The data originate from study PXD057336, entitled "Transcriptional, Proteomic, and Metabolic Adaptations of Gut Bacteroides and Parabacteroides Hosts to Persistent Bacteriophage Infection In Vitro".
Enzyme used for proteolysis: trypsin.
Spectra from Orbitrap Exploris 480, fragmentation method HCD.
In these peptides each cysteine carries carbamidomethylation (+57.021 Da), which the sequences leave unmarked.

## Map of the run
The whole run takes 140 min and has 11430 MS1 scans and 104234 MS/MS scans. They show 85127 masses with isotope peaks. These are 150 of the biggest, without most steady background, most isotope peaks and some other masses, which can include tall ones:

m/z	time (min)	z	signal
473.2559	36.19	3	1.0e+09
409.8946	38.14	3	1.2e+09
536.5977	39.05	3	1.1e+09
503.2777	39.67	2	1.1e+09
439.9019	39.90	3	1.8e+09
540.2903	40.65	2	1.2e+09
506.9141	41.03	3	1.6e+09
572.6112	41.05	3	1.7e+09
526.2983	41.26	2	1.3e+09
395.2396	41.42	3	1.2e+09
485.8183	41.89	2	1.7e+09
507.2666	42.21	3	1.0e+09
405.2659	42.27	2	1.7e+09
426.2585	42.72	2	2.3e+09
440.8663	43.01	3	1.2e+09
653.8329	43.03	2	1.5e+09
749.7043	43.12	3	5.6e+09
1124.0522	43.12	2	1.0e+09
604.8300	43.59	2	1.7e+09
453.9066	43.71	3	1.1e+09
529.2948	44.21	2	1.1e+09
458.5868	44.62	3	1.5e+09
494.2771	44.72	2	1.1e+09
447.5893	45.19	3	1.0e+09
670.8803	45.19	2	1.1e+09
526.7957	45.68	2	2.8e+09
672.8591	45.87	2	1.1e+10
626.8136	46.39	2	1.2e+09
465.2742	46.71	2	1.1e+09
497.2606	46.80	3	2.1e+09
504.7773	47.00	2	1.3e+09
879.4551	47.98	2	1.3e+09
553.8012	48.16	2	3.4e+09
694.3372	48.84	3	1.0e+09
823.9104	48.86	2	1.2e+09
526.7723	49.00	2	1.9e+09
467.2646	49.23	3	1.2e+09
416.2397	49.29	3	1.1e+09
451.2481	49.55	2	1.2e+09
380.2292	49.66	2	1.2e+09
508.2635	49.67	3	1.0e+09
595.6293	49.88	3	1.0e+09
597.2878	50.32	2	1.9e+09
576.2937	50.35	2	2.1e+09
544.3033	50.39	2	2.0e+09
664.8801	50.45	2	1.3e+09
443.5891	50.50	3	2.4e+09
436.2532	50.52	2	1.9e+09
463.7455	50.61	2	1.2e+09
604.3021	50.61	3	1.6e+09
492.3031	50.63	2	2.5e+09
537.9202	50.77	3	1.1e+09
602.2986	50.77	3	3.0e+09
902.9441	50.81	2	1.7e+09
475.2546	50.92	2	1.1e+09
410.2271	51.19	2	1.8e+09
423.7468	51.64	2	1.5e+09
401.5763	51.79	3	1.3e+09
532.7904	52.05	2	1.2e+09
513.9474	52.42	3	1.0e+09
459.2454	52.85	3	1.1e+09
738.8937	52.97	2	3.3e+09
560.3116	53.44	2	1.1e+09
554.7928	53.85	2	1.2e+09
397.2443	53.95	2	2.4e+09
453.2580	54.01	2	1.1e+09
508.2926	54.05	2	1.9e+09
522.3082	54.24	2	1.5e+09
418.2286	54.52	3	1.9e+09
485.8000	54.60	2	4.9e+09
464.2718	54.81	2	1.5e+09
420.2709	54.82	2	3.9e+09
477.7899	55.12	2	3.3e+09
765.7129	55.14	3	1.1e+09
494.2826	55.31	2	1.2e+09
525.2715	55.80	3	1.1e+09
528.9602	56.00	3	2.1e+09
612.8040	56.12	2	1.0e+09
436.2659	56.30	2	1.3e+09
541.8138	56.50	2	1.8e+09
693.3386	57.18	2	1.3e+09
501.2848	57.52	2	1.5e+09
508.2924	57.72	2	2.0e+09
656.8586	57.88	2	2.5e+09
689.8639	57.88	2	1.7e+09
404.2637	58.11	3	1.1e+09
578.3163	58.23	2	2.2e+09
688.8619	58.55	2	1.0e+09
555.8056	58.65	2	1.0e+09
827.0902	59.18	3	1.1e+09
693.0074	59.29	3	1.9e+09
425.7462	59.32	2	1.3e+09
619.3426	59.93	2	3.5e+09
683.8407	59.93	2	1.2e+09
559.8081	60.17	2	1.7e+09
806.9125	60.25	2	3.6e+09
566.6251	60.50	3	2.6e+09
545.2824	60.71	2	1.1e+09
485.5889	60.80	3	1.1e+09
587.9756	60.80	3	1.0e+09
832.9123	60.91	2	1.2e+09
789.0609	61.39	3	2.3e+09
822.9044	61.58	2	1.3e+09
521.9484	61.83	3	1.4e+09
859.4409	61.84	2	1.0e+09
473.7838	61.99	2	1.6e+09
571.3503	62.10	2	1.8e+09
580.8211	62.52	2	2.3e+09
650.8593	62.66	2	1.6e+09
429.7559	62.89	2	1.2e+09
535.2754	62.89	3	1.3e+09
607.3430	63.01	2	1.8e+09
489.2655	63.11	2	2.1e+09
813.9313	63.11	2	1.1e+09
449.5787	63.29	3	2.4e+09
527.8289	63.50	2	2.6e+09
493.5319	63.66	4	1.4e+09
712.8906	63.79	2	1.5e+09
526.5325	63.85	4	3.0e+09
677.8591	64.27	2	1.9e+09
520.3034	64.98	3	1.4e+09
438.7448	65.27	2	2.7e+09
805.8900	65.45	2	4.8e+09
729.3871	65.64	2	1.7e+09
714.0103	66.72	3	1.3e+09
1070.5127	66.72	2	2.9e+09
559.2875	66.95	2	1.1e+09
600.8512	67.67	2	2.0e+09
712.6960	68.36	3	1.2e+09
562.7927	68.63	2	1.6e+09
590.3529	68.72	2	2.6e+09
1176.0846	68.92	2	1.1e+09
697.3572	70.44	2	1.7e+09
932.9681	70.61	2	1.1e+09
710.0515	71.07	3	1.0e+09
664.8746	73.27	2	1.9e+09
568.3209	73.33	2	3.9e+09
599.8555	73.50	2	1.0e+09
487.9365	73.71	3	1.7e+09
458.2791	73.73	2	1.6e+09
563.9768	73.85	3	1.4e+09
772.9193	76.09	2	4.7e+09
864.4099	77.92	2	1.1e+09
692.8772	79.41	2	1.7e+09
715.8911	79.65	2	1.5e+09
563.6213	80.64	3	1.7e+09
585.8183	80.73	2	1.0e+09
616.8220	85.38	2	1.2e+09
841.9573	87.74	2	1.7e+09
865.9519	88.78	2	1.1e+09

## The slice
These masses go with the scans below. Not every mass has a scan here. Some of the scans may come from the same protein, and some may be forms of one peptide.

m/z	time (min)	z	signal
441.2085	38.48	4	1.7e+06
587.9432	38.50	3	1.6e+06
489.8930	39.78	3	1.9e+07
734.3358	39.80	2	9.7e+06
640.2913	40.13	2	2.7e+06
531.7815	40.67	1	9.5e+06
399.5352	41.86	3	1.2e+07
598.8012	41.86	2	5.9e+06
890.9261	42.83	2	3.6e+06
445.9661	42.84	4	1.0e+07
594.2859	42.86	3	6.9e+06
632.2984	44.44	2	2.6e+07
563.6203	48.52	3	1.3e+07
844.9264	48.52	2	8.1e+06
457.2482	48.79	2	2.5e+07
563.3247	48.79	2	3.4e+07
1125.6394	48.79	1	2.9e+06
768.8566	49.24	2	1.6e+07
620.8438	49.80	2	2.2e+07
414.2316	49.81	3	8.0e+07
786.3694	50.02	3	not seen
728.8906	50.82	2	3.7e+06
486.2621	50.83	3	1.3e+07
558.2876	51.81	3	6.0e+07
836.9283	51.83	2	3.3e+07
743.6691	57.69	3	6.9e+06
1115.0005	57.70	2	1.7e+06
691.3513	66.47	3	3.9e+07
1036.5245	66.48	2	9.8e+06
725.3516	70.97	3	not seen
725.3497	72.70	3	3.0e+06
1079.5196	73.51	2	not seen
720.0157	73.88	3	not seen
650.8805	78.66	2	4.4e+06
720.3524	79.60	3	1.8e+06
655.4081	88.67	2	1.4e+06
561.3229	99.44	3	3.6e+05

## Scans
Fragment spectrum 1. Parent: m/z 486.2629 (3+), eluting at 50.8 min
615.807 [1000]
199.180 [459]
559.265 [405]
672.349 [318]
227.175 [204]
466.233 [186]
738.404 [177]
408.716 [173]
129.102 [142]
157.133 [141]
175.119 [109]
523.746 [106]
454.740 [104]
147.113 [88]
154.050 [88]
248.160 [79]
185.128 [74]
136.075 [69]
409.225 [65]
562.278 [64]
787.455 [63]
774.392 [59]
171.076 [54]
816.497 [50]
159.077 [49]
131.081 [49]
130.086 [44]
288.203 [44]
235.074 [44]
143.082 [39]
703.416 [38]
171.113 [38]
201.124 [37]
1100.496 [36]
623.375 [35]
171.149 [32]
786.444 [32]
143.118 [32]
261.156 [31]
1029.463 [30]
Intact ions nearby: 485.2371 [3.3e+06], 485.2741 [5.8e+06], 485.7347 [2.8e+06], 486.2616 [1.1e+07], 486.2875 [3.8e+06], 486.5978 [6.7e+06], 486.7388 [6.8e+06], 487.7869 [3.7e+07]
Identified fragments: y10^2 615.807, a2 199.180, y9^2 559.265, y11^2 672.349, b2 227.175, y7^2 466.233, y6^2 408.716, internal IA-CO 157.133, y1 175.119, y8^2 523.746, internal IA 185.128, y9-NH3 1100.496, y8-NH3 1029.463
Best hit: ILIADDNEEIRR 99%
Protein: histidine kinase (tmoS_13, A0A6N2X1Z9, Bacteroides intestinalis)

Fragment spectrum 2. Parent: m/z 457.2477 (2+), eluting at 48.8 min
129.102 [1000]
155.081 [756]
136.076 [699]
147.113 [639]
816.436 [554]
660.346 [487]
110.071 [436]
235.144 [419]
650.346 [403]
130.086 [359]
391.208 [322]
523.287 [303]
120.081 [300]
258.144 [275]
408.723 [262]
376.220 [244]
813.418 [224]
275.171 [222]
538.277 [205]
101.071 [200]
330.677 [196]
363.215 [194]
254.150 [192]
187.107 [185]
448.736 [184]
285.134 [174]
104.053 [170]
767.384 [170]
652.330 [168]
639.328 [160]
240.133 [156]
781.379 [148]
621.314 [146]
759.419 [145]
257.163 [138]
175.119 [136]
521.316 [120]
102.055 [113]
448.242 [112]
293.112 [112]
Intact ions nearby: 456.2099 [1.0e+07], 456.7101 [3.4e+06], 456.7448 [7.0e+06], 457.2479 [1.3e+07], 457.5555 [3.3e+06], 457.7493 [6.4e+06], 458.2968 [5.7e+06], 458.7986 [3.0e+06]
Identified fragments: y1-H2O 129.102, b2 155.081, y1 147.113, y7 816.436, y5 660.346, imm H 110.071, y1-NH3 130.086, b4 391.208, y4 523.287, imm F 120.081, y2-NH3 258.144, y7^2 408.723, y3 376.220, y2 275.171, b5 538.277, imm Q 101.071, y5^2 330.677, a4 363.215, b3 254.150, precursor-NH3^2 448.736, internal HF 285.134, b7 767.384, b6 639.328, b6-H2O 621.314, y6 759.419, y2-H2O 257.163, precursor-H2O^2 448.242
Best hit: PGVHFTQK 99%
Protein: Low specificity L-threonine aldolase (DWX27_14210, A0A412P7C2, Bacteroides intestinalis)

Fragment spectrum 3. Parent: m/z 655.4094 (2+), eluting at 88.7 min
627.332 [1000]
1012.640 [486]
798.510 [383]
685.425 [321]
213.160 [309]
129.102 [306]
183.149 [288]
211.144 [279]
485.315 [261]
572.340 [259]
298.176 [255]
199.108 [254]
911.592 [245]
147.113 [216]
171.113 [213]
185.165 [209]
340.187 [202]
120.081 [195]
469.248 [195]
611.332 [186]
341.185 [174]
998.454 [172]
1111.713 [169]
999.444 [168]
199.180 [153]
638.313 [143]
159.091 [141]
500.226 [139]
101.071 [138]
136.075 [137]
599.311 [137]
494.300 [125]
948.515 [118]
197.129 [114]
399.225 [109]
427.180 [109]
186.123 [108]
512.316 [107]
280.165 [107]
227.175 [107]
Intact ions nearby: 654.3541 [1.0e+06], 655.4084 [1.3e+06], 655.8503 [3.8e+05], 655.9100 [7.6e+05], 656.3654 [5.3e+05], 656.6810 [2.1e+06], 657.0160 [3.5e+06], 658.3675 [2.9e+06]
Identified fragments: y9 1012.640, y7 798.510, y6 685.425, y1-H2O 129.102, internal PL-CO 183.149, internal PL 211.144, y5 572.340, b3 298.176, b2 199.108, y8 911.592, y1 147.113, a2 171.113, y10 1111.713, internal LI-CO 199.180, imm Q 101.071, b5-H2O 494.300, internal PV 197.129, b4 399.225, b3-H2O 280.165, internal LI 227.175
Best hit: TPVTLILSPLQK 99%
Protein: histidine kinase (tmoS_13, A0A6N2X1Z9, Bacteroides intestinalis)

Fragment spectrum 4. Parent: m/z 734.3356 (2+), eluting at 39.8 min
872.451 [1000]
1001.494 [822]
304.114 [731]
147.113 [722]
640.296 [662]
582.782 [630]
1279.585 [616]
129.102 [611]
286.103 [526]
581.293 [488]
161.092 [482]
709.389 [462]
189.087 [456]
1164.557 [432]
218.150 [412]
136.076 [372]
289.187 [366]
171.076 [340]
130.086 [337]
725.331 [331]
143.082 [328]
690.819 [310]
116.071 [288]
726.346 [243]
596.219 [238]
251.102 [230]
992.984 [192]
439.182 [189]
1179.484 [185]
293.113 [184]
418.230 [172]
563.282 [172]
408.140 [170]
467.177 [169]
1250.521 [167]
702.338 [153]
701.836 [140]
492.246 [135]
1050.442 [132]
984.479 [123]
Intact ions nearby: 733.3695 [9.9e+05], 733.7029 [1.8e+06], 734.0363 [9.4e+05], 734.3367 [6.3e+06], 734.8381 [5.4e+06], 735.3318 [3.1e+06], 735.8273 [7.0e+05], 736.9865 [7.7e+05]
Identified fragments: y7 872.451, y8 1001.494, b3 304.114, y1 147.113, y10^2 640.296, y9^2 582.782, y10 1279.585, y1-H2O 129.102, b3-H2O 286.103, y5 581.293, a2 161.092, y6 709.389, b2 189.087, y9 1164.557, y2 218.150, imm Y 136.076, y3 289.187, b2-H2O 171.076, y1-NH3 130.086, precursor-H2O^2 725.331, internal AA 143.082, y11^2 690.819, b5 596.219, a4 439.182, b9 1179.484, internal YE 293.113, y4 418.230, y5-H2O 563.282, internal DYE 408.140, b4 467.177, b10 1250.521, y8-H2O^2 492.246, b8 1050.442
Best hit: STDYEYKYEAAK 99%
Protein: Outer membrane protein assembly factor BamD (bamD, A0A3E4I3B8, Bacteroides intestinalis)

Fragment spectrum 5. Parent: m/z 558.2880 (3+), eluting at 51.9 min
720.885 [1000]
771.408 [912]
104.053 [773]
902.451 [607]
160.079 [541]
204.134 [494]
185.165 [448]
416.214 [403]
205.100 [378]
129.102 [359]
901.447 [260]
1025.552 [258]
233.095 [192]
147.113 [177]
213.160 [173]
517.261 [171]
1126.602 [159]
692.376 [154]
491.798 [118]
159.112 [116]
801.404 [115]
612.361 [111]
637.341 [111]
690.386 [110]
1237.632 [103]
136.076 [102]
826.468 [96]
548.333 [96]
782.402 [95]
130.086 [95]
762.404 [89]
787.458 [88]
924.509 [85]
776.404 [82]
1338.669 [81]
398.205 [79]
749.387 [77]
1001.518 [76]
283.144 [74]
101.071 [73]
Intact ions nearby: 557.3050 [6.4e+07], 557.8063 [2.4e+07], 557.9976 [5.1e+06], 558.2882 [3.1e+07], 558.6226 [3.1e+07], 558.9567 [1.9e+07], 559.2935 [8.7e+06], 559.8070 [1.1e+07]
Identified fragments: y13^2 720.885, y14^2 771.408, imm M 104.053, y2 204.134, internal IV-CO 185.165, y4 416.214, a2 205.100, y1-H2O 129.102, b2 233.095, y1 147.113, internal IV 213.160, y5 517.261, y12^2 692.376, y11^2 612.361, y8 826.468, y10^2 548.333, y1-NH3 130.086, y14-H2O^2 762.404, y4-H2O 398.205, imm Q 101.071
Best hit: MTGCQIRPIVTPDGK 99%
Protein: Low specificity L-threonine aldolase (DWX27_14210, A0A412P7C2, Bacteroides intestinalis)

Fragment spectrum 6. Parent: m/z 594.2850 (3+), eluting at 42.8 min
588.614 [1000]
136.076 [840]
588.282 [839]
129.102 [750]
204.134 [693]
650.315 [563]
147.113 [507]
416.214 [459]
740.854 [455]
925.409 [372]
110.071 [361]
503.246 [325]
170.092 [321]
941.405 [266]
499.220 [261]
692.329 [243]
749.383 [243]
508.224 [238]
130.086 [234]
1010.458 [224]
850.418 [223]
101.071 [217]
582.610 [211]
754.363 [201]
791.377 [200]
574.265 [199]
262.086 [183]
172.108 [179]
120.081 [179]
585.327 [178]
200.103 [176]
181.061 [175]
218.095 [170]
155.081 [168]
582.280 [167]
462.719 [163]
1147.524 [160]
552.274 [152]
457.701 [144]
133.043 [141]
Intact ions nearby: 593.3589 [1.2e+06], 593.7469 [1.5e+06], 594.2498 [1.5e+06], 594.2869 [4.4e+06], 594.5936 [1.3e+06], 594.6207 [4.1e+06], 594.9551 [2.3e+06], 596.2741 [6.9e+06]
Identified fragments: precursor-NH3^3 588.614, precursor-H2O^3 588.282, y1-H2O 129.102, y2 204.134, y6 650.315, y1 147.113, y4 416.214, y13^2 740.854, imm H 110.071, y5 503.246, y12^2 692.329, y7 749.383, b9-NH3^2 508.224, y1-NH3 130.086, y9 1010.458, a1 101.071, b7-NH3 754.363, y14^2 791.377, y10^2 574.265, internal CT 262.086, a2 172.108, imm F 120.081, b2 200.103, y10 1147.524, b8-NH3^2 457.701, imm C(cam) 133.043
Best hit: QATPHVHCTVFSPDGK 99%
Protein: 6-phosphogluconolactonase (pgl_5, A0A6N2XCU6, Bacteroides intestinalis)

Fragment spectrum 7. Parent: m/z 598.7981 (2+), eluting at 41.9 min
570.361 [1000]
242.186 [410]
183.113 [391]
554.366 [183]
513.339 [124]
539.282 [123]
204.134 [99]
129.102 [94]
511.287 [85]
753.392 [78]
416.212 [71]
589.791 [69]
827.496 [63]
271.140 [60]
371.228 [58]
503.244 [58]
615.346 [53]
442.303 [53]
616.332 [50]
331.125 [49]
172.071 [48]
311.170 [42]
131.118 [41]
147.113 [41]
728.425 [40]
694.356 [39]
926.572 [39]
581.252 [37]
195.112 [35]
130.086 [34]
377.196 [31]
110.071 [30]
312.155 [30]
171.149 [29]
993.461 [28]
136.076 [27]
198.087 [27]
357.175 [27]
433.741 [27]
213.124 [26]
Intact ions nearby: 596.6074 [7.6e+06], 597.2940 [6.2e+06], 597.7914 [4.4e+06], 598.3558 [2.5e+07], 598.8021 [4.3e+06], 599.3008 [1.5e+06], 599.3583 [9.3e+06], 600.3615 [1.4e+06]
Identified fragments: y2 204.134, y1-H2O 129.102, y7 753.392, y4 416.212, precursor-H2O^2 589.791, y5 503.244, y6 616.332, b4 331.125, y1 147.113, b7 694.356, y1-NH3 130.086, y7^2 377.196, imm H 110.071, b10 993.461, b3-H2O 198.087, y8^2 433.741
Best hit: GSADIHLSPDGK 95%
Protein: 6-phosphogluconolactonase (pgl_5, A0A6N2XCU6, Bacteroides intestinalis)

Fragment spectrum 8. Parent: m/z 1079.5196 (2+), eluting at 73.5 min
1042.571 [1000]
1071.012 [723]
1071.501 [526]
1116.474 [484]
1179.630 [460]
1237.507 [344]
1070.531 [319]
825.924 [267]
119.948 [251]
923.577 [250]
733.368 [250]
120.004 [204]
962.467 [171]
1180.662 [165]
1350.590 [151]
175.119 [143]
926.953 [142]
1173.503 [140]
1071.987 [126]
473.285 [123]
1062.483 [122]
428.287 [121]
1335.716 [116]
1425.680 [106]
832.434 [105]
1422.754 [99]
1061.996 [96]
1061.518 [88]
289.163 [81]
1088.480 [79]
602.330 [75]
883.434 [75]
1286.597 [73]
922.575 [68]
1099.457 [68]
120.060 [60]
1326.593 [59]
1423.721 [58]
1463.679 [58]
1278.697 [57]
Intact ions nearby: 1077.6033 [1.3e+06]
Identified fragments: y9 1042.571, precursor-NH3^2 1071.012, b11 1116.474, y10 1179.630, precursor-H2O^2 1070.531, y15^2 825.924, y6 733.368, y18^2 962.467, y1 175.119, y17^2 926.953, y4 473.285, y12 1335.716, b14 1425.680, y7 832.434, y13 1422.754, y2 289.163, a11 1088.480, y5 602.330, y16^2 883.434, b11-NH3 1099.457, b13 1326.593, y11 1278.697
Best hit: SFASDNNSGVHPLVMEALNR 99%
Protein: Low specificity L-threonine aldolase (DWX27_14210, A0A412P7C2, Bacteroides intestinalis)

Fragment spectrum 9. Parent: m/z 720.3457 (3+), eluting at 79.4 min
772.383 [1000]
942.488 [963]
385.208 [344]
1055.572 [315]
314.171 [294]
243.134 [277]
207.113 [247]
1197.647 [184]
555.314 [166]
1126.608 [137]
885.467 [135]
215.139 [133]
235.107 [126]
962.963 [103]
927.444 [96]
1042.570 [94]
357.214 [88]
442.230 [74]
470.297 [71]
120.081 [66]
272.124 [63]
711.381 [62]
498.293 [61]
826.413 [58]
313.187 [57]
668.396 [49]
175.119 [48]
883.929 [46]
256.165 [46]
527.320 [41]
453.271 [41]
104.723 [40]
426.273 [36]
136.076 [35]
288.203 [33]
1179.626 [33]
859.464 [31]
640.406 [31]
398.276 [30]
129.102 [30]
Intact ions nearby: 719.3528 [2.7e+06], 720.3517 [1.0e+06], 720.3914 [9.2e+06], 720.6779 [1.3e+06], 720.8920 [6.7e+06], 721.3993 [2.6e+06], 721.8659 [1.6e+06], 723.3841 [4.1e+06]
Identified fragments: a2 207.113, b2 235.107, y18^2 962.963, y17^2 927.444, y9 1042.570, imm F 120.081, y15^2 826.413, y1 175.119, y16^2 883.929, y10 1179.626
Best hit: SFASDNN[Deamidated]SGVHPLVMEALNR 45%; SFASDN[Deamidated]NSGVHPLVMEALNR 40%; something else 15%
Positional isomers that this scan does not fully resolve.
Protein: Low specificity L-threonine aldolase (DWX27_14210, A0A412P7C2, Bacteroides intestinalis)

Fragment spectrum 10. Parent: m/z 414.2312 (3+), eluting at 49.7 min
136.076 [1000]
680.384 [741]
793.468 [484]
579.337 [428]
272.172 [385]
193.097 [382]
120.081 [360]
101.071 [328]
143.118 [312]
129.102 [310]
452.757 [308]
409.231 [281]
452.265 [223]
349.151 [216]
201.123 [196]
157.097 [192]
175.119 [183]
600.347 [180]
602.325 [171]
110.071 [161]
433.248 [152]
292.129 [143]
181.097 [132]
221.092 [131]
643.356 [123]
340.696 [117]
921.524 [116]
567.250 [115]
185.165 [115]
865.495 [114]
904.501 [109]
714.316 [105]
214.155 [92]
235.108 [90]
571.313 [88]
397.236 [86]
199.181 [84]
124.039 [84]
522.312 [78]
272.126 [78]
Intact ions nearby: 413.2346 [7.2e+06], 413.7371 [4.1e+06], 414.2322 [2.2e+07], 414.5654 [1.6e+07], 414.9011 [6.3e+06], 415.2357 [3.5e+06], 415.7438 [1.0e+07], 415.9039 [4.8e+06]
Identified fragments: imm Y 136.076, y6 680.384, y7 793.468, y5 579.337, y2 272.172, internal GY-CO 193.097, imm Q 101.071, a2 129.102, y8-NH3^2 452.757, y3 409.231, y8-H2O^2 452.265, internal GYQ 349.151, b2 157.097, y1 175.119, imm H 110.071, internal YQ 292.129, internal GY 221.092, y6^2 340.696, y8 921.524, y8-NH3 904.501, y10^2 571.313, y7^2 397.236, y4 522.312
Best hit: VGYQLTGIHPR 99%
Protein: 6-phosphogluconolactonase (pgl_5, A0A6N2XCU6, Bacteroides intestinalis)

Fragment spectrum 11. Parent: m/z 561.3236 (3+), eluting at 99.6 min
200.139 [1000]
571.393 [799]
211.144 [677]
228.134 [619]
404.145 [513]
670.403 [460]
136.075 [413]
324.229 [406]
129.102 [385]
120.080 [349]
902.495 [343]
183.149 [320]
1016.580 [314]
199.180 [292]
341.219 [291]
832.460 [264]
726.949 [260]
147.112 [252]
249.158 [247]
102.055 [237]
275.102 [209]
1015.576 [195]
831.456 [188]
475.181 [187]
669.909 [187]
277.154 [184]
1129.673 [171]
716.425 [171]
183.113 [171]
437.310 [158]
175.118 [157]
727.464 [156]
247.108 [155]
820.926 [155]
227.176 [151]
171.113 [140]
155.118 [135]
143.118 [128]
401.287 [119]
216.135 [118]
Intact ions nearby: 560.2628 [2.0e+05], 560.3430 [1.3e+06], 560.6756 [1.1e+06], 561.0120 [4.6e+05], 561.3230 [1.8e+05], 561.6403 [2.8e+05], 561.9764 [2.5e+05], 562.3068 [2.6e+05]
Identified fragments: none made
Best hit: no confident match

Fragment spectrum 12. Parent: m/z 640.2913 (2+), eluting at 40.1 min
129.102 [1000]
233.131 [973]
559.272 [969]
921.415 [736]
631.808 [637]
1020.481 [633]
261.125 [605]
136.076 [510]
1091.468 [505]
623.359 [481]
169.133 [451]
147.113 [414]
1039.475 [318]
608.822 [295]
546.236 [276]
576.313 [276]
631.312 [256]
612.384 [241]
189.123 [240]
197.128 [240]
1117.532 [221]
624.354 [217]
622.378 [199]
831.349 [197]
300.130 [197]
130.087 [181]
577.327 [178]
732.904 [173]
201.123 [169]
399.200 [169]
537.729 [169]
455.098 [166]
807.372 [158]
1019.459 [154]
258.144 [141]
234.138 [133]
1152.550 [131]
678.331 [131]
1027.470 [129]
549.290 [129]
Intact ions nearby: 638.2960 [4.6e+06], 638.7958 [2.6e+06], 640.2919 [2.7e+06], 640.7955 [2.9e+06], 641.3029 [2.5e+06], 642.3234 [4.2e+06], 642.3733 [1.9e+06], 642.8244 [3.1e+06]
Identified fragments: a2 233.131, b2 261.125, b9 1091.468, b9^2 546.236, y2 189.123, b2-CH4SO 197.128, b9-NH3^2 537.729, y9 1019.459, b9-CH4SO 1027.470
Best hit: M[Oxidation]LNEDKQTDIG 60%; something else 40%
Protein: Outer membrane protein assembly factor BamD (bamD, A0A3E4I3B8, Bacteroides intestinalis), if the peptide is right

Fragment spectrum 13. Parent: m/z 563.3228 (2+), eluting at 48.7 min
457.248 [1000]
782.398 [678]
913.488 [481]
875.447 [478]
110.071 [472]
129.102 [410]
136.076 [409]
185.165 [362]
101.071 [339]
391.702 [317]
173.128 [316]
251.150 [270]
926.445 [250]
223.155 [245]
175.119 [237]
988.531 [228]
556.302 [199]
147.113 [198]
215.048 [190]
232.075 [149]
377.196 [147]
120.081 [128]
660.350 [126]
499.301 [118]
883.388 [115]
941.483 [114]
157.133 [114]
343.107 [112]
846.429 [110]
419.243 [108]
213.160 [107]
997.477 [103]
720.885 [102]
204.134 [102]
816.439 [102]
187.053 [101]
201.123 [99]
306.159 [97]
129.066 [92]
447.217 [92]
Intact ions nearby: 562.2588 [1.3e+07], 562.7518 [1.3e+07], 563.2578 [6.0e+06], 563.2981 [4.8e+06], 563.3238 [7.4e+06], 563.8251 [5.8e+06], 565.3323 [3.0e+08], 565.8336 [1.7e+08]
Against scan 2, the neutral mass is about 212.15 Da heavier. The two peak together, so the shorter may have broken off the longer in the ion source. Recurring here: scan 2's y1, y5 and y7.
Identified fragments: y8^2 457.248, y8 913.488, imm H 110.071, y1-H2O 129.102, a2 185.165, imm Q 101.071, y1 147.113, imm F 120.081, y5 660.350, b2 213.160, y7 816.439
Best hit: VLPGVHFTQK 90%
Protein: Low specificity L-threonine aldolase (DWX27_14210, A0A412P7C2, Bacteroides intestinalis)

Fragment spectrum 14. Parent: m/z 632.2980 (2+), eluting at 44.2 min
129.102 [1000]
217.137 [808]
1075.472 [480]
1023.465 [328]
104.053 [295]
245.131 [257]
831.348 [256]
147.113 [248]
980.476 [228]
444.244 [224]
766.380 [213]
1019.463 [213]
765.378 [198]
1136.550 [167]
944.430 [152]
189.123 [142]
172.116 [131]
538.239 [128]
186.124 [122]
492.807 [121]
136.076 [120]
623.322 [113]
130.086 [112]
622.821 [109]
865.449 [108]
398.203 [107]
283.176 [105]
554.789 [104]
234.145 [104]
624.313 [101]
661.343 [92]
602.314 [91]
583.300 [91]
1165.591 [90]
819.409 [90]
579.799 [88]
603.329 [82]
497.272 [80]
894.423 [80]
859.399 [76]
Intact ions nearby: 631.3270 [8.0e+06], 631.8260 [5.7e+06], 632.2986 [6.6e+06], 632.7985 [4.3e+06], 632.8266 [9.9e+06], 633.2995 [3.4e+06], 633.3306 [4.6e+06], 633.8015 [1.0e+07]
Identified fragments: a2 217.137, b9 1075.472, imm M 104.053, b2 245.131, y9 1019.463, y2 189.123, b9^2 538.239, b7 859.399
Best hit: MLNEDKQTDIG 90%
Protein: Outer membrane protein assembly factor BamD (bamD, A0A3E4I3B8, Bacteroides intestinalis)
Probably mixed in: KIEETADLMSK, charge 2, m/z 632.83; its peaks: y1 147.113, y2 234.145, y7 765.378, y8 894.423, y9 1023.465, y10 1136.550

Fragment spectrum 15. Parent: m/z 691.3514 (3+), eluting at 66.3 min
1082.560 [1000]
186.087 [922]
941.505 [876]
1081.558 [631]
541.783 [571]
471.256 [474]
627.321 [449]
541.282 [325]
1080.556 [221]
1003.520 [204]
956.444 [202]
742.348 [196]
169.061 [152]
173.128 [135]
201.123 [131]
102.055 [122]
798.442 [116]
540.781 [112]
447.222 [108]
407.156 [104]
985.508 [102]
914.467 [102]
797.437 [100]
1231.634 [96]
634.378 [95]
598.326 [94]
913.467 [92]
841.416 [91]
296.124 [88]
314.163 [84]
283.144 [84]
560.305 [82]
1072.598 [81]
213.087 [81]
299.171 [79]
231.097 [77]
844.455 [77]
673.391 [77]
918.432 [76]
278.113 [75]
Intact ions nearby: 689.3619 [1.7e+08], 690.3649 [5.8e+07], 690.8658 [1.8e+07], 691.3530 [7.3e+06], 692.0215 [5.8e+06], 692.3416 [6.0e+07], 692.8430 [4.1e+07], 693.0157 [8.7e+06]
Identified fragments: y6 627.321, b10 1003.520, y9 956.444, y7 742.348, a2 173.128, b2 201.123, imm E 102.055, b10-H2O 985.508, b9-H2O 914.467, b12 1231.634, y8 841.416, y6^2 314.163
Best hit: SIIPHPSAEAIDVDPNSGPR 90%
Protein: 6-phosphogluconolactonase (pgl_5, A0A6N2XCU6, Bacteroides intestinalis)

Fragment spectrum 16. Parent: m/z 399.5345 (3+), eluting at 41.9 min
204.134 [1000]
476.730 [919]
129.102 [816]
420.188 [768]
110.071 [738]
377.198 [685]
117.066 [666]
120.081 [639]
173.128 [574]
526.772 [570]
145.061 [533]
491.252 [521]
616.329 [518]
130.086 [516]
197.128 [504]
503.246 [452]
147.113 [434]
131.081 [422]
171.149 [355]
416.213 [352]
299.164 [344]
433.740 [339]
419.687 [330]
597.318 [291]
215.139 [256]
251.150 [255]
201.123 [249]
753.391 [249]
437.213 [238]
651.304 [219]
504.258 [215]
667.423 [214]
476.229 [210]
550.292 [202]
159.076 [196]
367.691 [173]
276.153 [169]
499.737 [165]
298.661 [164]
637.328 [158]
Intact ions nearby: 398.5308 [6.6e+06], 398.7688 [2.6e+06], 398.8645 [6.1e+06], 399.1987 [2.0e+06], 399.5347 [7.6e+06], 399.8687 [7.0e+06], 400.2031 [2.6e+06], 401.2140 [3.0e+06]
The same neutral mass as scan 7, in a different charge state and at about the same time. Shared peaks include that scan's y1, y2, y4, y5, y6, y7, y7^2 and y8^2.
Identified fragments: y2 204.134, y1-H2O 129.102, imm H 110.071, y7^2 377.198, a2 117.066, internal LS-CO 173.128, y10^2 526.772, b2 145.061, y9^2 491.252, y6 616.329, y1-NH3 130.086, y5 503.246, y1 147.113, internal SA-CO 131.081, y4 416.213, y8^2 433.740, internal IH 251.150, internal LS 201.123, y7 753.391, internal ADIH 437.213, internal SA 159.076
Best hit: GSADIHLSPDGK 95%
Protein: 6-phosphogluconolactonase (pgl_5, A0A6N2XCU6, Bacteroides intestinalis)

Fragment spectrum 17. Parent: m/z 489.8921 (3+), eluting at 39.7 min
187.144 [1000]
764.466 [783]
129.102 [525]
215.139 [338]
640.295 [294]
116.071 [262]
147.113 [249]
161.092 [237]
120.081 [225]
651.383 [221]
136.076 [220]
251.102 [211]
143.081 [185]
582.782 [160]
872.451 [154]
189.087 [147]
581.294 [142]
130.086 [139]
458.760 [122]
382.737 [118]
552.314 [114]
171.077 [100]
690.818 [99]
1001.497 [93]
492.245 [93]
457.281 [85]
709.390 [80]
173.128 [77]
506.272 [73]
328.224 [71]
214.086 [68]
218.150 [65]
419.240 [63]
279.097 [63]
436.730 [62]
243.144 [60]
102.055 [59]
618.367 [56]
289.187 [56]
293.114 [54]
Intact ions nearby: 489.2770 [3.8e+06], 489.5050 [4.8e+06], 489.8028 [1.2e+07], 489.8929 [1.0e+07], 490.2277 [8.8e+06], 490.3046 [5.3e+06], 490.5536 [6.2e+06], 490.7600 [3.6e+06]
Same neutral mass as scan 4, in a different charge state and at about the same time. Shared peaks include scan 4's y3, y5, y6, y7, y8, y9^2, y10^2 and y11^2.
Identified fragments: y1-H2O 129.102, y10^2 640.295, y1 147.113, a2 161.092, imm Y 136.076, y9^2 582.782, y7 872.451, b2 189.087, y5 581.294, y1-NH3 130.086, b2-H2O 171.077, y11^2 690.818, y8 1001.497, y8-H2O^2 492.245, y6 709.390, y2 218.150, y7^2 436.730, imm E 102.055, y3 289.187
Best hit: STDYEYKYEAAK 99%
Protein: Outer membrane protein assembly factor BamD (bamD, A0A3E4I3B8, Bacteroides intestinalis)
Probably mixed in: TILVNKYK, charge 2, m/z 489.80; its peaks: b2 215.139, b3 328.224, y4 552.314, y5 651.383, y6 764.466

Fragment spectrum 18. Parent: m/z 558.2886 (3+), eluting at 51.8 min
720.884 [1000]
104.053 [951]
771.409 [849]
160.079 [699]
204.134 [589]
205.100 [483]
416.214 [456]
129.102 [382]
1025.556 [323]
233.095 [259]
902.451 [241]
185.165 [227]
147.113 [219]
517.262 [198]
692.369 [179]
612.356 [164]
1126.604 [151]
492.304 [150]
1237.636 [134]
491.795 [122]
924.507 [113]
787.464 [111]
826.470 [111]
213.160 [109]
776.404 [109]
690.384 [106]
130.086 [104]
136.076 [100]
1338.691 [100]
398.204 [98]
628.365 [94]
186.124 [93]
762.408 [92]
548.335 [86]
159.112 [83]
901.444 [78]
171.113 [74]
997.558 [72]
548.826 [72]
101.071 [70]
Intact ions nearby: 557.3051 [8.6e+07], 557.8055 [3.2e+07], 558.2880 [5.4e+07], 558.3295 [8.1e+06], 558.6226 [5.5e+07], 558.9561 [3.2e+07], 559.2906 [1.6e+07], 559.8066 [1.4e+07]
The same precursor as scan 5 and at about the same time. Recurring here: that scan's y4, y5, y8, y10^2, y11^2, y12^2, y13^2 and y14^2.
Identified fragments: y13^2 720.884, imm M 104.053, y14^2 771.409, y2 204.134, a2 205.100, y4 416.214, y1-H2O 129.102, b2 233.095, internal IV-CO 185.165, y1 147.113, y5 517.262, y12^2 692.369, y11^2 612.356, y8 826.470, internal IV 213.160, y1-NH3 130.086, y4-H2O 398.204, y2-H2O 186.124, y14-H2O^2 762.408, y10^2 548.335, imm Q 101.071
Best hit: MTGCQIRPIVTPDGK 99%
Protein: Low specificity L-threonine aldolase (DWX27_14210, A0A412P7C2, Bacteroides intestinalis)

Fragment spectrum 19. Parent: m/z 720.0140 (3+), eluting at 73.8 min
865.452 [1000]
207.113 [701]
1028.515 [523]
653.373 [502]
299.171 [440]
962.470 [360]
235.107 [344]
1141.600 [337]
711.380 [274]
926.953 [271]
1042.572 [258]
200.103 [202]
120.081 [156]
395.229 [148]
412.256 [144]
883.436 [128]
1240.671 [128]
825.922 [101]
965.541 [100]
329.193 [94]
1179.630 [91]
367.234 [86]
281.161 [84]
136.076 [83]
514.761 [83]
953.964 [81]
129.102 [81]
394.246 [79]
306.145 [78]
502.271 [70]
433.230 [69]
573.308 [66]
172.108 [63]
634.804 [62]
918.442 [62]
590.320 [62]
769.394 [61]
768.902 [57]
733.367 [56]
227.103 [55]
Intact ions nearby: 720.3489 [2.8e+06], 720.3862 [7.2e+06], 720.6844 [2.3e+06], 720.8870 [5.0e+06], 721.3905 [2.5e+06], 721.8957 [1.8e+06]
Same neutral mass as scan 8, at another charge and at about the same time. Shared peaks include scan 8's y6, y9, y10, y15^2, y16^2, y17^2 and y18^2.
Identified fragments: a2 207.113, y18^2 962.470, b2 235.107, y17^2 926.953, y9 1042.572, imm F 120.081, y16^2 883.436, y15^2 825.922, y10 1179.630, y18-NH3^2 953.964, b3 306.145, y17-NH3^2 918.442, y10^2 590.320, y14^2 768.902, y6 733.367
Best hit: SFASDNNSGVHPLVMEALNR 90%
Protein: Low specificity L-threonine aldolase (DWX27_14210, A0A412P7C2, Bacteroides intestinalis)
Probably mixed in: QAVIYPDPLNPGR, charge 2, m/z 720.39; its peaks: b2 200.103, b3 299.171, y3 329.193, b4 412.256, y6 653.373, y8 865.452, y9 1028.515, y10 1141.600, y11 1240.671

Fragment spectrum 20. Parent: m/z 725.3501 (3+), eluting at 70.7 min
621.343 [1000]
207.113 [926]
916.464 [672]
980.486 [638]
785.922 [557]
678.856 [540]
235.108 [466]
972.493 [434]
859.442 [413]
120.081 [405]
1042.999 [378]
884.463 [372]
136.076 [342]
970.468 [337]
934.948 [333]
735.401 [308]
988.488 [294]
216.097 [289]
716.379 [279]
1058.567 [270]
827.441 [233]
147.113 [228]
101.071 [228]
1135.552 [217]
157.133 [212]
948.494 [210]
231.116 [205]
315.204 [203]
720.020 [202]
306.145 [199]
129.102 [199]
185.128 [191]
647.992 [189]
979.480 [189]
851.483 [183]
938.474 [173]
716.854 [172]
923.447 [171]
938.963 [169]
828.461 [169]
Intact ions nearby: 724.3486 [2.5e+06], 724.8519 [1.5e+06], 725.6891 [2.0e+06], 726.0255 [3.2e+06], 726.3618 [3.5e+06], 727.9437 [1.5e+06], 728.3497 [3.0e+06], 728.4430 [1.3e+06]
Compared with scan 8, the neutral mass is about 16.00 Da heavier. Shifted by that mass, divided by the ion's charge: that scan's y9 to 1058.567, y17^2 to 934.948, y18^2 to 970.468.
Identified fragments: a2 207.113, b2 235.108, imm F 120.081, y18^2 970.468, y17^2 934.948, y9 1058.567, b3 306.145, y18-CH4SO^2 938.474
Best hit: SFASDNNSGVHPLVM[Oxidation]EALNR 60%; something else 40%
Protein: Low specificity L-threonine aldolase (DWX27_14210, A0A412P7C2, Bacteroides intestinalis), if the peptide is right

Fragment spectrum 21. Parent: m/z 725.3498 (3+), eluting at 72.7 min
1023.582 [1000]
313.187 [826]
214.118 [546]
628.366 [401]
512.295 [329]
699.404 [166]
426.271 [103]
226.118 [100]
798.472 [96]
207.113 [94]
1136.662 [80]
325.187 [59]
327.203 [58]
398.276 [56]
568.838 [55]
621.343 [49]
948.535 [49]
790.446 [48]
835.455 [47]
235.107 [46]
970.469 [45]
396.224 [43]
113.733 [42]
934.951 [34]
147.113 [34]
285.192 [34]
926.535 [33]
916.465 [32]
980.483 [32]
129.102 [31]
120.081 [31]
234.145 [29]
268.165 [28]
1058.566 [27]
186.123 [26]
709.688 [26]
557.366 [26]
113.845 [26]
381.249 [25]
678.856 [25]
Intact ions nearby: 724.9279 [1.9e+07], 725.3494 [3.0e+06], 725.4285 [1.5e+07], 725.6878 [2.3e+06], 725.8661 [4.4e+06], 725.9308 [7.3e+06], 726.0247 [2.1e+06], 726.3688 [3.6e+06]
Relative to scan 8, this peptide measures about 16.00 Da heavier. Shifted by that mass, divided by the ion's charge: that scan's y9 to 1058.566, y17^2 to 934.951, y18^2 to 970.469.
Identified fragments: a2 207.113, b2 235.107, y18^2 970.469, y17^2 934.951, imm F 120.081, y9 1058.566
Best hit: SFASDNNSGVHPLVM[Oxidation]EALNR 60%; something else 40%
Protein: Low specificity L-threonine aldolase (DWX27_14210, A0A412P7C2, Bacteroides intestinalis), if the peptide is right
Probably mixed in: VNVLPQVAPPTVSK, charge 2, m/z 724.93; its peaks: y1 147.113, b2 214.118, y2 234.145, b3 313.187, b4 426.271, y6 628.366, y7 699.404, y8 798.472, y9 926.535, y10 1023.582, y11 1136.662

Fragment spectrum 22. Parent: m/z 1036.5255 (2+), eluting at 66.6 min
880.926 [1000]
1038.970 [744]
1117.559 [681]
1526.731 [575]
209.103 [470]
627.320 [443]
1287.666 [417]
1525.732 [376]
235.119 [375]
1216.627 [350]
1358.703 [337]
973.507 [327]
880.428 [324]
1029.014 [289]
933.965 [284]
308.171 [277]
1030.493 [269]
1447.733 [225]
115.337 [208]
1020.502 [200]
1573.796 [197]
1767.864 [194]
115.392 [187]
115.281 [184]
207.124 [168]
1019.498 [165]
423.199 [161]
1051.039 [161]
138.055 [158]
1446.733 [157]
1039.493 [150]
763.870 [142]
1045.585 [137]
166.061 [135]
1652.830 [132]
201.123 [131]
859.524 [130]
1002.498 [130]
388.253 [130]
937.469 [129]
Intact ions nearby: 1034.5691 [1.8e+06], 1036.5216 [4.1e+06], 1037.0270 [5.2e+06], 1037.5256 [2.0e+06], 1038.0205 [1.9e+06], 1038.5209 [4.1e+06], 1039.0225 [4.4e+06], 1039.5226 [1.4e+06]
Identified fragments: y6 627.320, b2 201.123
Best hit: SIIPHPSAEAIDVDPNSGPR 60%; something else 40%
Protein: 6-phosphogluconolactonase (pgl_5, A0A6N2XCU6, Bacteroides intestinalis), if the peptide is right

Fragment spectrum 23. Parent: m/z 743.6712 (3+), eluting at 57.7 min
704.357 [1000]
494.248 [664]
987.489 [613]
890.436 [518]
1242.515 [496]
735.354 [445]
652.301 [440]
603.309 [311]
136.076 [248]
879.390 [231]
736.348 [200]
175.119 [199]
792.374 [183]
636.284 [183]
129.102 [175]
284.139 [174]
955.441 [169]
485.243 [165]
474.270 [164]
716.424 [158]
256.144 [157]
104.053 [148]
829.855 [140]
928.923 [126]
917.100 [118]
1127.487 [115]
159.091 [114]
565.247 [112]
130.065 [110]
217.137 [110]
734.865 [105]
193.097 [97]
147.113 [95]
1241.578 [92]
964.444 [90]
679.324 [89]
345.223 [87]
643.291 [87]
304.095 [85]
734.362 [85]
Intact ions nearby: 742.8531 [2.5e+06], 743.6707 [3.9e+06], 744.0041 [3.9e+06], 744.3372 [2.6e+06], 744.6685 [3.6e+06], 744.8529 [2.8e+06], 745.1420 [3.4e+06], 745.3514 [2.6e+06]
Identified fragments: y6 704.357, y8^2 494.248, y8 987.489, y7 890.436, b12 1242.515, b7 735.354, y5 603.309, imm Y 136.076, y1 175.119, b8 792.374, b6 636.284, internal PW 284.139, b9 955.441, y8-H2O^2 485.243, y4 474.270, internal PW-CO 256.144, b11 1127.487, imm W 159.091, b5 565.247, y3 345.223
Best hit: ANQNHAVGYGDDPWTEEAVR 99%
Protein: Low specificity L-threonine aldolase (DWX27_14210, A0A412P7C2, Bacteroides intestinalis)

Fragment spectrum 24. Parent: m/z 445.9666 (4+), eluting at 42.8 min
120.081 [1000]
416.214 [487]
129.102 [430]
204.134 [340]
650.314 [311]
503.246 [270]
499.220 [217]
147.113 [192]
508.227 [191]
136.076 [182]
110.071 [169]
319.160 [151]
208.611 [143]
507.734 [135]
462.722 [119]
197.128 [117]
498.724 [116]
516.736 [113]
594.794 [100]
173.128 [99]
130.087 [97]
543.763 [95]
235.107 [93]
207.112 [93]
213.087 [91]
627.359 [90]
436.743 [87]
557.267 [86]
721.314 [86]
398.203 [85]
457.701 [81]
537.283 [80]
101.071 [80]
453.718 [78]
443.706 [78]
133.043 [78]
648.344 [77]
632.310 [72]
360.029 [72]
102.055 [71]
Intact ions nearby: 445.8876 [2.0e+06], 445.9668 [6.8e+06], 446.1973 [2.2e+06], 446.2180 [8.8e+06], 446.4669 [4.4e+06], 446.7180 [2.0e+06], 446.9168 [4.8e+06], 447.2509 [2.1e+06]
Same neutral mass as scan 6, at another charge and at about the same time. Recurring here: that scan's y1, y2, y4, y5 and y6.
Identified fragments: imm F 120.081, y4 416.214, y1-H2O 129.102, y2 204.134, y6 650.314, y5 503.246, y1 147.113, b9-NH3^2 508.227, imm H 110.071, y3 319.160, y4^2 208.611, b9-H2O^2 507.734, b9^2 516.736, y1-NH3 130.087, internal FS 235.107, internal FS-CO 207.112, internal PD 213.087, b10-H2O^2 557.267, b4 398.203, b8-NH3^2 457.701, a1 101.071, imm C(cam) 133.043
Best hit: QATPHVHCTVFSPDGK 99%
Protein: 6-phosphogluconolactonase (pgl_5, A0A6N2XCU6, Bacteroides intestinalis)

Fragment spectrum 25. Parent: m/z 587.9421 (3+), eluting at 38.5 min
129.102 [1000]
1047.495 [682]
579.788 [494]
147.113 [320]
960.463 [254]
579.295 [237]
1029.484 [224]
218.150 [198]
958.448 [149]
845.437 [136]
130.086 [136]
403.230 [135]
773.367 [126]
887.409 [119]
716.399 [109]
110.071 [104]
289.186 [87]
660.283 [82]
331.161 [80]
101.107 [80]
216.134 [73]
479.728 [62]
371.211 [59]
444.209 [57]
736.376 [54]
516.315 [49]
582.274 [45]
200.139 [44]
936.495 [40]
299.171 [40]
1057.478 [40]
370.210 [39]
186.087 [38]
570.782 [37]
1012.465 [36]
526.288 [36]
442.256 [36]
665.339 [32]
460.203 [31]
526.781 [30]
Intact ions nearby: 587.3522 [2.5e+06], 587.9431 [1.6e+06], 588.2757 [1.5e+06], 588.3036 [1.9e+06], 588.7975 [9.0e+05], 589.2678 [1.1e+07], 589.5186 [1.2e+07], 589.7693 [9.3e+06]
Identified fragments: imm H 110.071, b3 331.161, imm K 101.107, y6 736.376, precursor-NH3^3 582.274, y8 936.495, y5 665.339
Best hit: SDKNDEHSLANNYVR 90%
Protein: histidine kinase (tmoS_13, A0A6N2X1Z9, Bacteroides intestinalis)

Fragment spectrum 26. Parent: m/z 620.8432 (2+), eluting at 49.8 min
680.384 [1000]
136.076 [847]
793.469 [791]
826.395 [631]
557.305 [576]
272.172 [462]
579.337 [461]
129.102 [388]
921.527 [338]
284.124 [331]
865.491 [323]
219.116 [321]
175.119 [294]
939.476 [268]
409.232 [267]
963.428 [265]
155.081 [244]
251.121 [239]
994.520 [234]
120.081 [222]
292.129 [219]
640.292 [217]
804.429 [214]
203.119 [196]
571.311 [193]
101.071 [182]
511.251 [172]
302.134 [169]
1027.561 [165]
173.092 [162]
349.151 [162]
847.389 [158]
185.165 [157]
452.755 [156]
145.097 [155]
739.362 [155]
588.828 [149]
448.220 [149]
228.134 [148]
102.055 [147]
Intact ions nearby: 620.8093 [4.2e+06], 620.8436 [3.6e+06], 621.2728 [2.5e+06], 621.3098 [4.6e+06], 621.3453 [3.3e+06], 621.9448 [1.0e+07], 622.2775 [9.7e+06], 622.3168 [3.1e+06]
The same neutral mass as scan 10, at another charge and at about the same time. Shared peaks include scan 10's y1, y2, y3, y5, y6, y7, y8 and y10^2.
Identified fragments: y6 680.384, imm Y 136.076, y7 793.469, y2 272.172, y5 579.337, a2 129.102, y8 921.527, y1 175.119, y3 409.232, internal YQ 292.129, y10^2 571.311, imm Q 101.071, internal GYQ 349.151, y8-NH3^2 452.755, b4 448.220
Best hit: VGYQLTGIHPR 99%
Protein: 6-phosphogluconolactonase (pgl_5, A0A6N2XCU6, Bacteroides intestinalis)
Probably mixed in: ATEISVEGYSGK, charge 2, m/z 620.81; its peaks: b2 173.092, b3 302.134, y5 511.251, y6 640.292, y7 739.362, y8 826.395, y9 939.476

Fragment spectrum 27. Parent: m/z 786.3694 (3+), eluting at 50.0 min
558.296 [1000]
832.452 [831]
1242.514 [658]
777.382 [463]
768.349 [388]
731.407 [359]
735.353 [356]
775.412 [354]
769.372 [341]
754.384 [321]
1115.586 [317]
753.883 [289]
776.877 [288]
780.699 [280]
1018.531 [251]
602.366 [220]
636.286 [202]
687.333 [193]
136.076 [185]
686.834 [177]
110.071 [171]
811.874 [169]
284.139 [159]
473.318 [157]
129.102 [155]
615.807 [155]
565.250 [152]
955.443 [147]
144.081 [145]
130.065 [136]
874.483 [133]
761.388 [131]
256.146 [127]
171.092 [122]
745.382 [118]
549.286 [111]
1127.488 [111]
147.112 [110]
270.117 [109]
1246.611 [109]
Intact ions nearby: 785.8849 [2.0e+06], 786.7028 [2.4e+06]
Relative to scan 23, the neutral mass is about 128.09 Da heavier. Recurring here: that scan's b5, b6, b7, b9, b11 and b12. Shifted by that mass: scan 23's y3 to 473.318 (y4 here), y4 to 602.366 (y5 here), y5 to 731.407 (y6 here), y6 to 832.452 (y7 here), y7 to 1018.531 (y8 here).
Identified fragments: y9^2 558.296, y7 832.452, b12 1242.514, y6 731.407, b7 735.353, y9 1115.586, precursor-NH3^3 780.699, y8 1018.531, y5 602.366, b6 636.286, imm Y 136.076, imm H 110.071, y14^2 811.874, internal PW 284.139, y4 473.318, y1-H2O 129.102, y10^2 615.807, b5 565.250, b9 955.443, internal PW-CO 256.146, y9-H2O^2 549.286, b11 1127.488, y1 147.112
Best hit: ANQNHAVGYGDDPWTEEAVRK 99%
Protein: Low specificity L-threonine aldolase (DWX27_14210, A0A412P7C2, Bacteroides intestinalis)

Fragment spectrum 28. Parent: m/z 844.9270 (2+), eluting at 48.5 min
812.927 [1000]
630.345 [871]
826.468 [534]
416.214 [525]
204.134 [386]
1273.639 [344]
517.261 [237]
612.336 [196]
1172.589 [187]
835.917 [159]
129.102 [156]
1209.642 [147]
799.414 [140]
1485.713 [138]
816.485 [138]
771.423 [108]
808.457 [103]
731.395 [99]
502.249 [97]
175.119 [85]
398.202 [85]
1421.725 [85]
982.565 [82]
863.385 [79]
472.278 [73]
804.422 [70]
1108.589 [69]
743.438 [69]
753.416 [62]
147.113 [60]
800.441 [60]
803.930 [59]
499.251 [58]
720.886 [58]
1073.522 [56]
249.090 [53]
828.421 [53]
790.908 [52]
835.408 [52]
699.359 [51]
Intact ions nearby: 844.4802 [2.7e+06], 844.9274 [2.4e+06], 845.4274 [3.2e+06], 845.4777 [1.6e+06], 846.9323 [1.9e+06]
Against scan 18, the neutral mass is about 16.00 Da heavier. Recurring here: scan 18's y1, y2, y4, y5, y8 and y13^2. Shifted by that mass: scan 18's b2 to 249.090.
Identified fragments: precursor-CH4SO^2 812.927, y8 826.468, y4 416.214, y2 204.134, b11 1273.639, y5 517.261, b10 1172.589, precursor-H2O^2 835.917, y1-H2O 129.102, b11-CH4SO 1209.642, b13 1485.713, y8-H2O 808.457, y4-H2O 398.202, b13-CH4SO 1421.725, y9 982.565, b7 863.385, b10-CH4SO 1108.589, y1 147.113, y5-H2O 499.251, y13^2 720.886, b9 1073.522, b2 249.090
Best hit: M[Oxidation]TGCQIRPIVTPDGK 99%
Protein: Low specificity L-threonine aldolase (DWX27_14210, A0A412P7C2, Bacteroides intestinalis)

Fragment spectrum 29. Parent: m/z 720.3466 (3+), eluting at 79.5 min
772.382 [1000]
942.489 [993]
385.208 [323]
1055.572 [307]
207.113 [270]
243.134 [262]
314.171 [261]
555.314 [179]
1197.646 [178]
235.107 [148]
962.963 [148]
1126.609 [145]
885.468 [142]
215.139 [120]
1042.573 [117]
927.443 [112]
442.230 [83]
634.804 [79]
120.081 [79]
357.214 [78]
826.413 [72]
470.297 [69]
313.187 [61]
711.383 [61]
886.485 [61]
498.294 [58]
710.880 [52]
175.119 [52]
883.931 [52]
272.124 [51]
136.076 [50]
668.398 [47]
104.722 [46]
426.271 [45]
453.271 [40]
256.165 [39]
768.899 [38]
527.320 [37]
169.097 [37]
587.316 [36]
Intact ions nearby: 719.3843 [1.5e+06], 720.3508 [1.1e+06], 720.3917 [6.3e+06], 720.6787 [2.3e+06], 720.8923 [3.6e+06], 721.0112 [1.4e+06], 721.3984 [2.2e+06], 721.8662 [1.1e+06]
Compared with scan 8, this peptide measures about 0.99 Da heavier. Recurring here: scan 8's y1 and y9. Moved by the same mass, divided by the ion's charge: that scan's y15^2 to 826.413, y16^2 to 883.931, y17^2 to 927.443, y18^2 to 962.963.
Identified fragments: a2 207.113, b2 235.107, y18^2 962.963, y9 1042.573, y17^2 927.443, imm F 120.081, y15^2 826.413, y1 175.119, y16^2 883.931, y14^2 768.899
Best hit: SFASDN[Deamidated]NSGVHPLVMEALNR 80%; SFASDNN[Deamidated]SGVHPLVMEALNR 5%
Positional isomers that this scan does not fully resolve.
Protein: Low specificity L-threonine aldolase (DWX27_14210, A0A412P7C2, Bacteroides intestinalis)

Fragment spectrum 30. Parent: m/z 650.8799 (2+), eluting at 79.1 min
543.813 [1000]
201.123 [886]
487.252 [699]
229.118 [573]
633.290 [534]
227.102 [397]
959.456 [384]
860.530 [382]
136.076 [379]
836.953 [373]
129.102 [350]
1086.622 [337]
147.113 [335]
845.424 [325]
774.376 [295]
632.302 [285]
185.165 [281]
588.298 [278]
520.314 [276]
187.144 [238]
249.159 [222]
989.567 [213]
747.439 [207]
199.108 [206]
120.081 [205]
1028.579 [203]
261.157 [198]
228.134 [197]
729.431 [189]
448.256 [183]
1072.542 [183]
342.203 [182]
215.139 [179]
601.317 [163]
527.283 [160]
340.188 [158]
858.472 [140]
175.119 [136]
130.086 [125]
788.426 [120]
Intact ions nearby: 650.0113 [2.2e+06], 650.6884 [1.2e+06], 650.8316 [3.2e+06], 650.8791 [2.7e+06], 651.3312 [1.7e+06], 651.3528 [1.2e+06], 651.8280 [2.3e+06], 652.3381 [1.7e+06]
Identified fragments: y9^2 543.813, y7 860.530, imm Y 136.076, y1-H2O 129.102, y9 1086.622, y1 147.113, y4 520.314, a2 187.144, y8 989.567, y6 747.439, b2 215.139, internal PEL 340.188, y1-NH3 130.086
Best hit: LTPELVQPYLK 99%
Protein: Low specificity L-threonine aldolase (DWX27_14210, A0A412P7C2, Bacteroides intestinalis)
Probably mixed in: DILNAWTPENK, charge 2, m/z 650.83; its peaks: b2 229.118, y2 261.157, b3 342.203, y4 487.252, b5 527.283, y5 588.298, y6 774.376, y8 959.456, y9 1072.542

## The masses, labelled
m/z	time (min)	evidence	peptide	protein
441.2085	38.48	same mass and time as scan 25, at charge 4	SDKNDEHSLANNYVR	histidine kinase (A0A6N2X1Z9)
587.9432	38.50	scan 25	SDKNDEHSLANNYVR	histidine kinase (A0A6N2X1Z9)
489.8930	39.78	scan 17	STDYEYKYEAAK	bamD
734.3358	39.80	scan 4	STDYEYKYEAAK	bamD
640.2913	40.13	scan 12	M[Oxidation]LNEDKQTDIG (uncertain)	bamD, if the peptide is right
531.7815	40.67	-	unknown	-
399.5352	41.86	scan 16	GSADIHLSPDGK	6-phosphogluconolactonase (A0A6N2XCU6)
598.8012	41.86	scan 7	GSADIHLSPDGK	6-phosphogluconolactonase (A0A6N2XCU6)
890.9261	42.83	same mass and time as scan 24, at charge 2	QATPHVHCTVFSPDGK	6-phosphogluconolactonase (A0A6N2XCU6)
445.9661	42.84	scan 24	QATPHVHCTVFSPDGK	6-phosphogluconolactonase (A0A6N2XCU6)
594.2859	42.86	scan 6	QATPHVHCTVFSPDGK	6-phosphogluconolactonase (A0A6N2XCU6)
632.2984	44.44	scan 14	MLNEDKQTDIG	bamD
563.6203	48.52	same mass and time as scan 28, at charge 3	M[Oxidation]TGCQIRPIVTPDGK	Low specificity L-threonine aldolase (A0A412P7C2)
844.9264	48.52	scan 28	M[Oxidation]TGCQIRPIVTPDGK	Low specificity L-threonine aldolase (A0A412P7C2)
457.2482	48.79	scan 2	PGVHFTQK	Low specificity L-threonine aldolase (A0A412P7C2)
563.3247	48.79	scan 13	VLPGVHFTQK	Low specificity L-threonine aldolase (A0A412P7C2)
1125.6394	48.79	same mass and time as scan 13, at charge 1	VLPGVHFTQK	Low specificity L-threonine aldolase (A0A412P7C2)
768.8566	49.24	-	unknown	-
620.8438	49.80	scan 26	VGYQLTGIHPR	6-phosphogluconolactonase (A0A6N2XCU6)
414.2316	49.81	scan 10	VGYQLTGIHPR	6-phosphogluconolactonase (A0A6N2XCU6)
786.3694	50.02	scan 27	ANQNHAVGYGDDPWTEEAVRK	Low specificity L-threonine aldolase (A0A412P7C2)
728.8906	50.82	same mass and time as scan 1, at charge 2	ILIADDNEEIRR	histidine kinase (A0A6N2X1Z9)
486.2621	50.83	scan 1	ILIADDNEEIRR	histidine kinase (A0A6N2X1Z9)
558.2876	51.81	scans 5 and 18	MTGCQIRPIVTPDGK	Low specificity L-threonine aldolase (A0A412P7C2)
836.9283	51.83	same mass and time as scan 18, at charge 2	MTGCQIRPIVTPDGK	Low specificity L-threonine aldolase (A0A412P7C2)
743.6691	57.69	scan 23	ANQNHAVGYGDDPWTEEAVR	Low specificity L-threonine aldolase (A0A412P7C2)
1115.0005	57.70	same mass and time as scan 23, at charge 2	ANQNHAVGYGDDPWTEEAVR	Low specificity L-threonine aldolase (A0A412P7C2)
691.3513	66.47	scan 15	SIIPHPSAEAIDVDPNSGPR	6-phosphogluconolactonase (A0A6N2XCU6)
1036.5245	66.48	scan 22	SIIPHPSAEAIDVDPNSGPR (uncertain)	6-phosphogluconolactonase (A0A6N2XCU6), if the peptide is right
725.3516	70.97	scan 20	SFASDNNSGVHPLVM[Oxidation]EALNR (uncertain)	Low specificity L-threonine aldolase (A0A412P7C2), if the peptide is right
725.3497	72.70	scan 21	SFASDNNSGVHPLVM[Oxidation]EALNR (uncertain)	Low specificity L-threonine aldolase (A0A412P7C2), if the peptide is right
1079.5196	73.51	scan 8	SFASDNNSGVHPLVMEALNR	Low specificity L-threonine aldolase (A0A412P7C2)
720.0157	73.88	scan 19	SFASDNNSGVHPLVMEALNR	Low specificity L-threonine aldolase (A0A412P7C2)
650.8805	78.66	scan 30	LTPELVQPYLK	Low specificity L-threonine aldolase (A0A412P7C2)
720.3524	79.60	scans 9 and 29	SFASDN[Deamidated]NSGVHPLVMEALNR (site uncertain)	Low specificity L-threonine aldolase (A0A412P7C2)
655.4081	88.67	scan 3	TPVTLILSPLQK	histidine kinase (A0A6N2X1Z9)
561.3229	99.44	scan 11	unknown	-

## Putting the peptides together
- Scans 1, 3 and 25: 3 peptides of histidine kinase (tmoS_13, A0A6N2X1Z9, Bacteroides intestinalis). These scans cover residues 70-84, 844-855 and 1104-1115 of its 1377 residues.
- Scans 2, 5, 8, 9, 13, 18, 19, 23, 27, 28, 29 and 30: 7 peptides of Low specificity L-threonine aldolase (DWX27_14210, A0A412P7C2, Bacteroides intestinalis). These scans cover residues 3-43, 97-122 and 272-281 of its 339 residues. Scans 20 and 21 may belong here too.
- Scans 4, 14 and 17: 2 peptides of Outer membrane protein assembly factor BamD (bamD, A0A3E4I3B8, Bacteroides intestinalis). These scans cover residues 27-38 and 264-274 of its 274 residues. Scan 12 may belong here too.
- Scans 6, 7, 10, 15, 16, 24 and 26: 4 peptides of 6-phosphogluconolactonase (pgl_5, A0A6N2XCU6, Bacteroides intestinalis). These scans cover residues 169-184, 205-224, 270-281 and 309-319 of its 371 residues. Scan 22 may belong here too.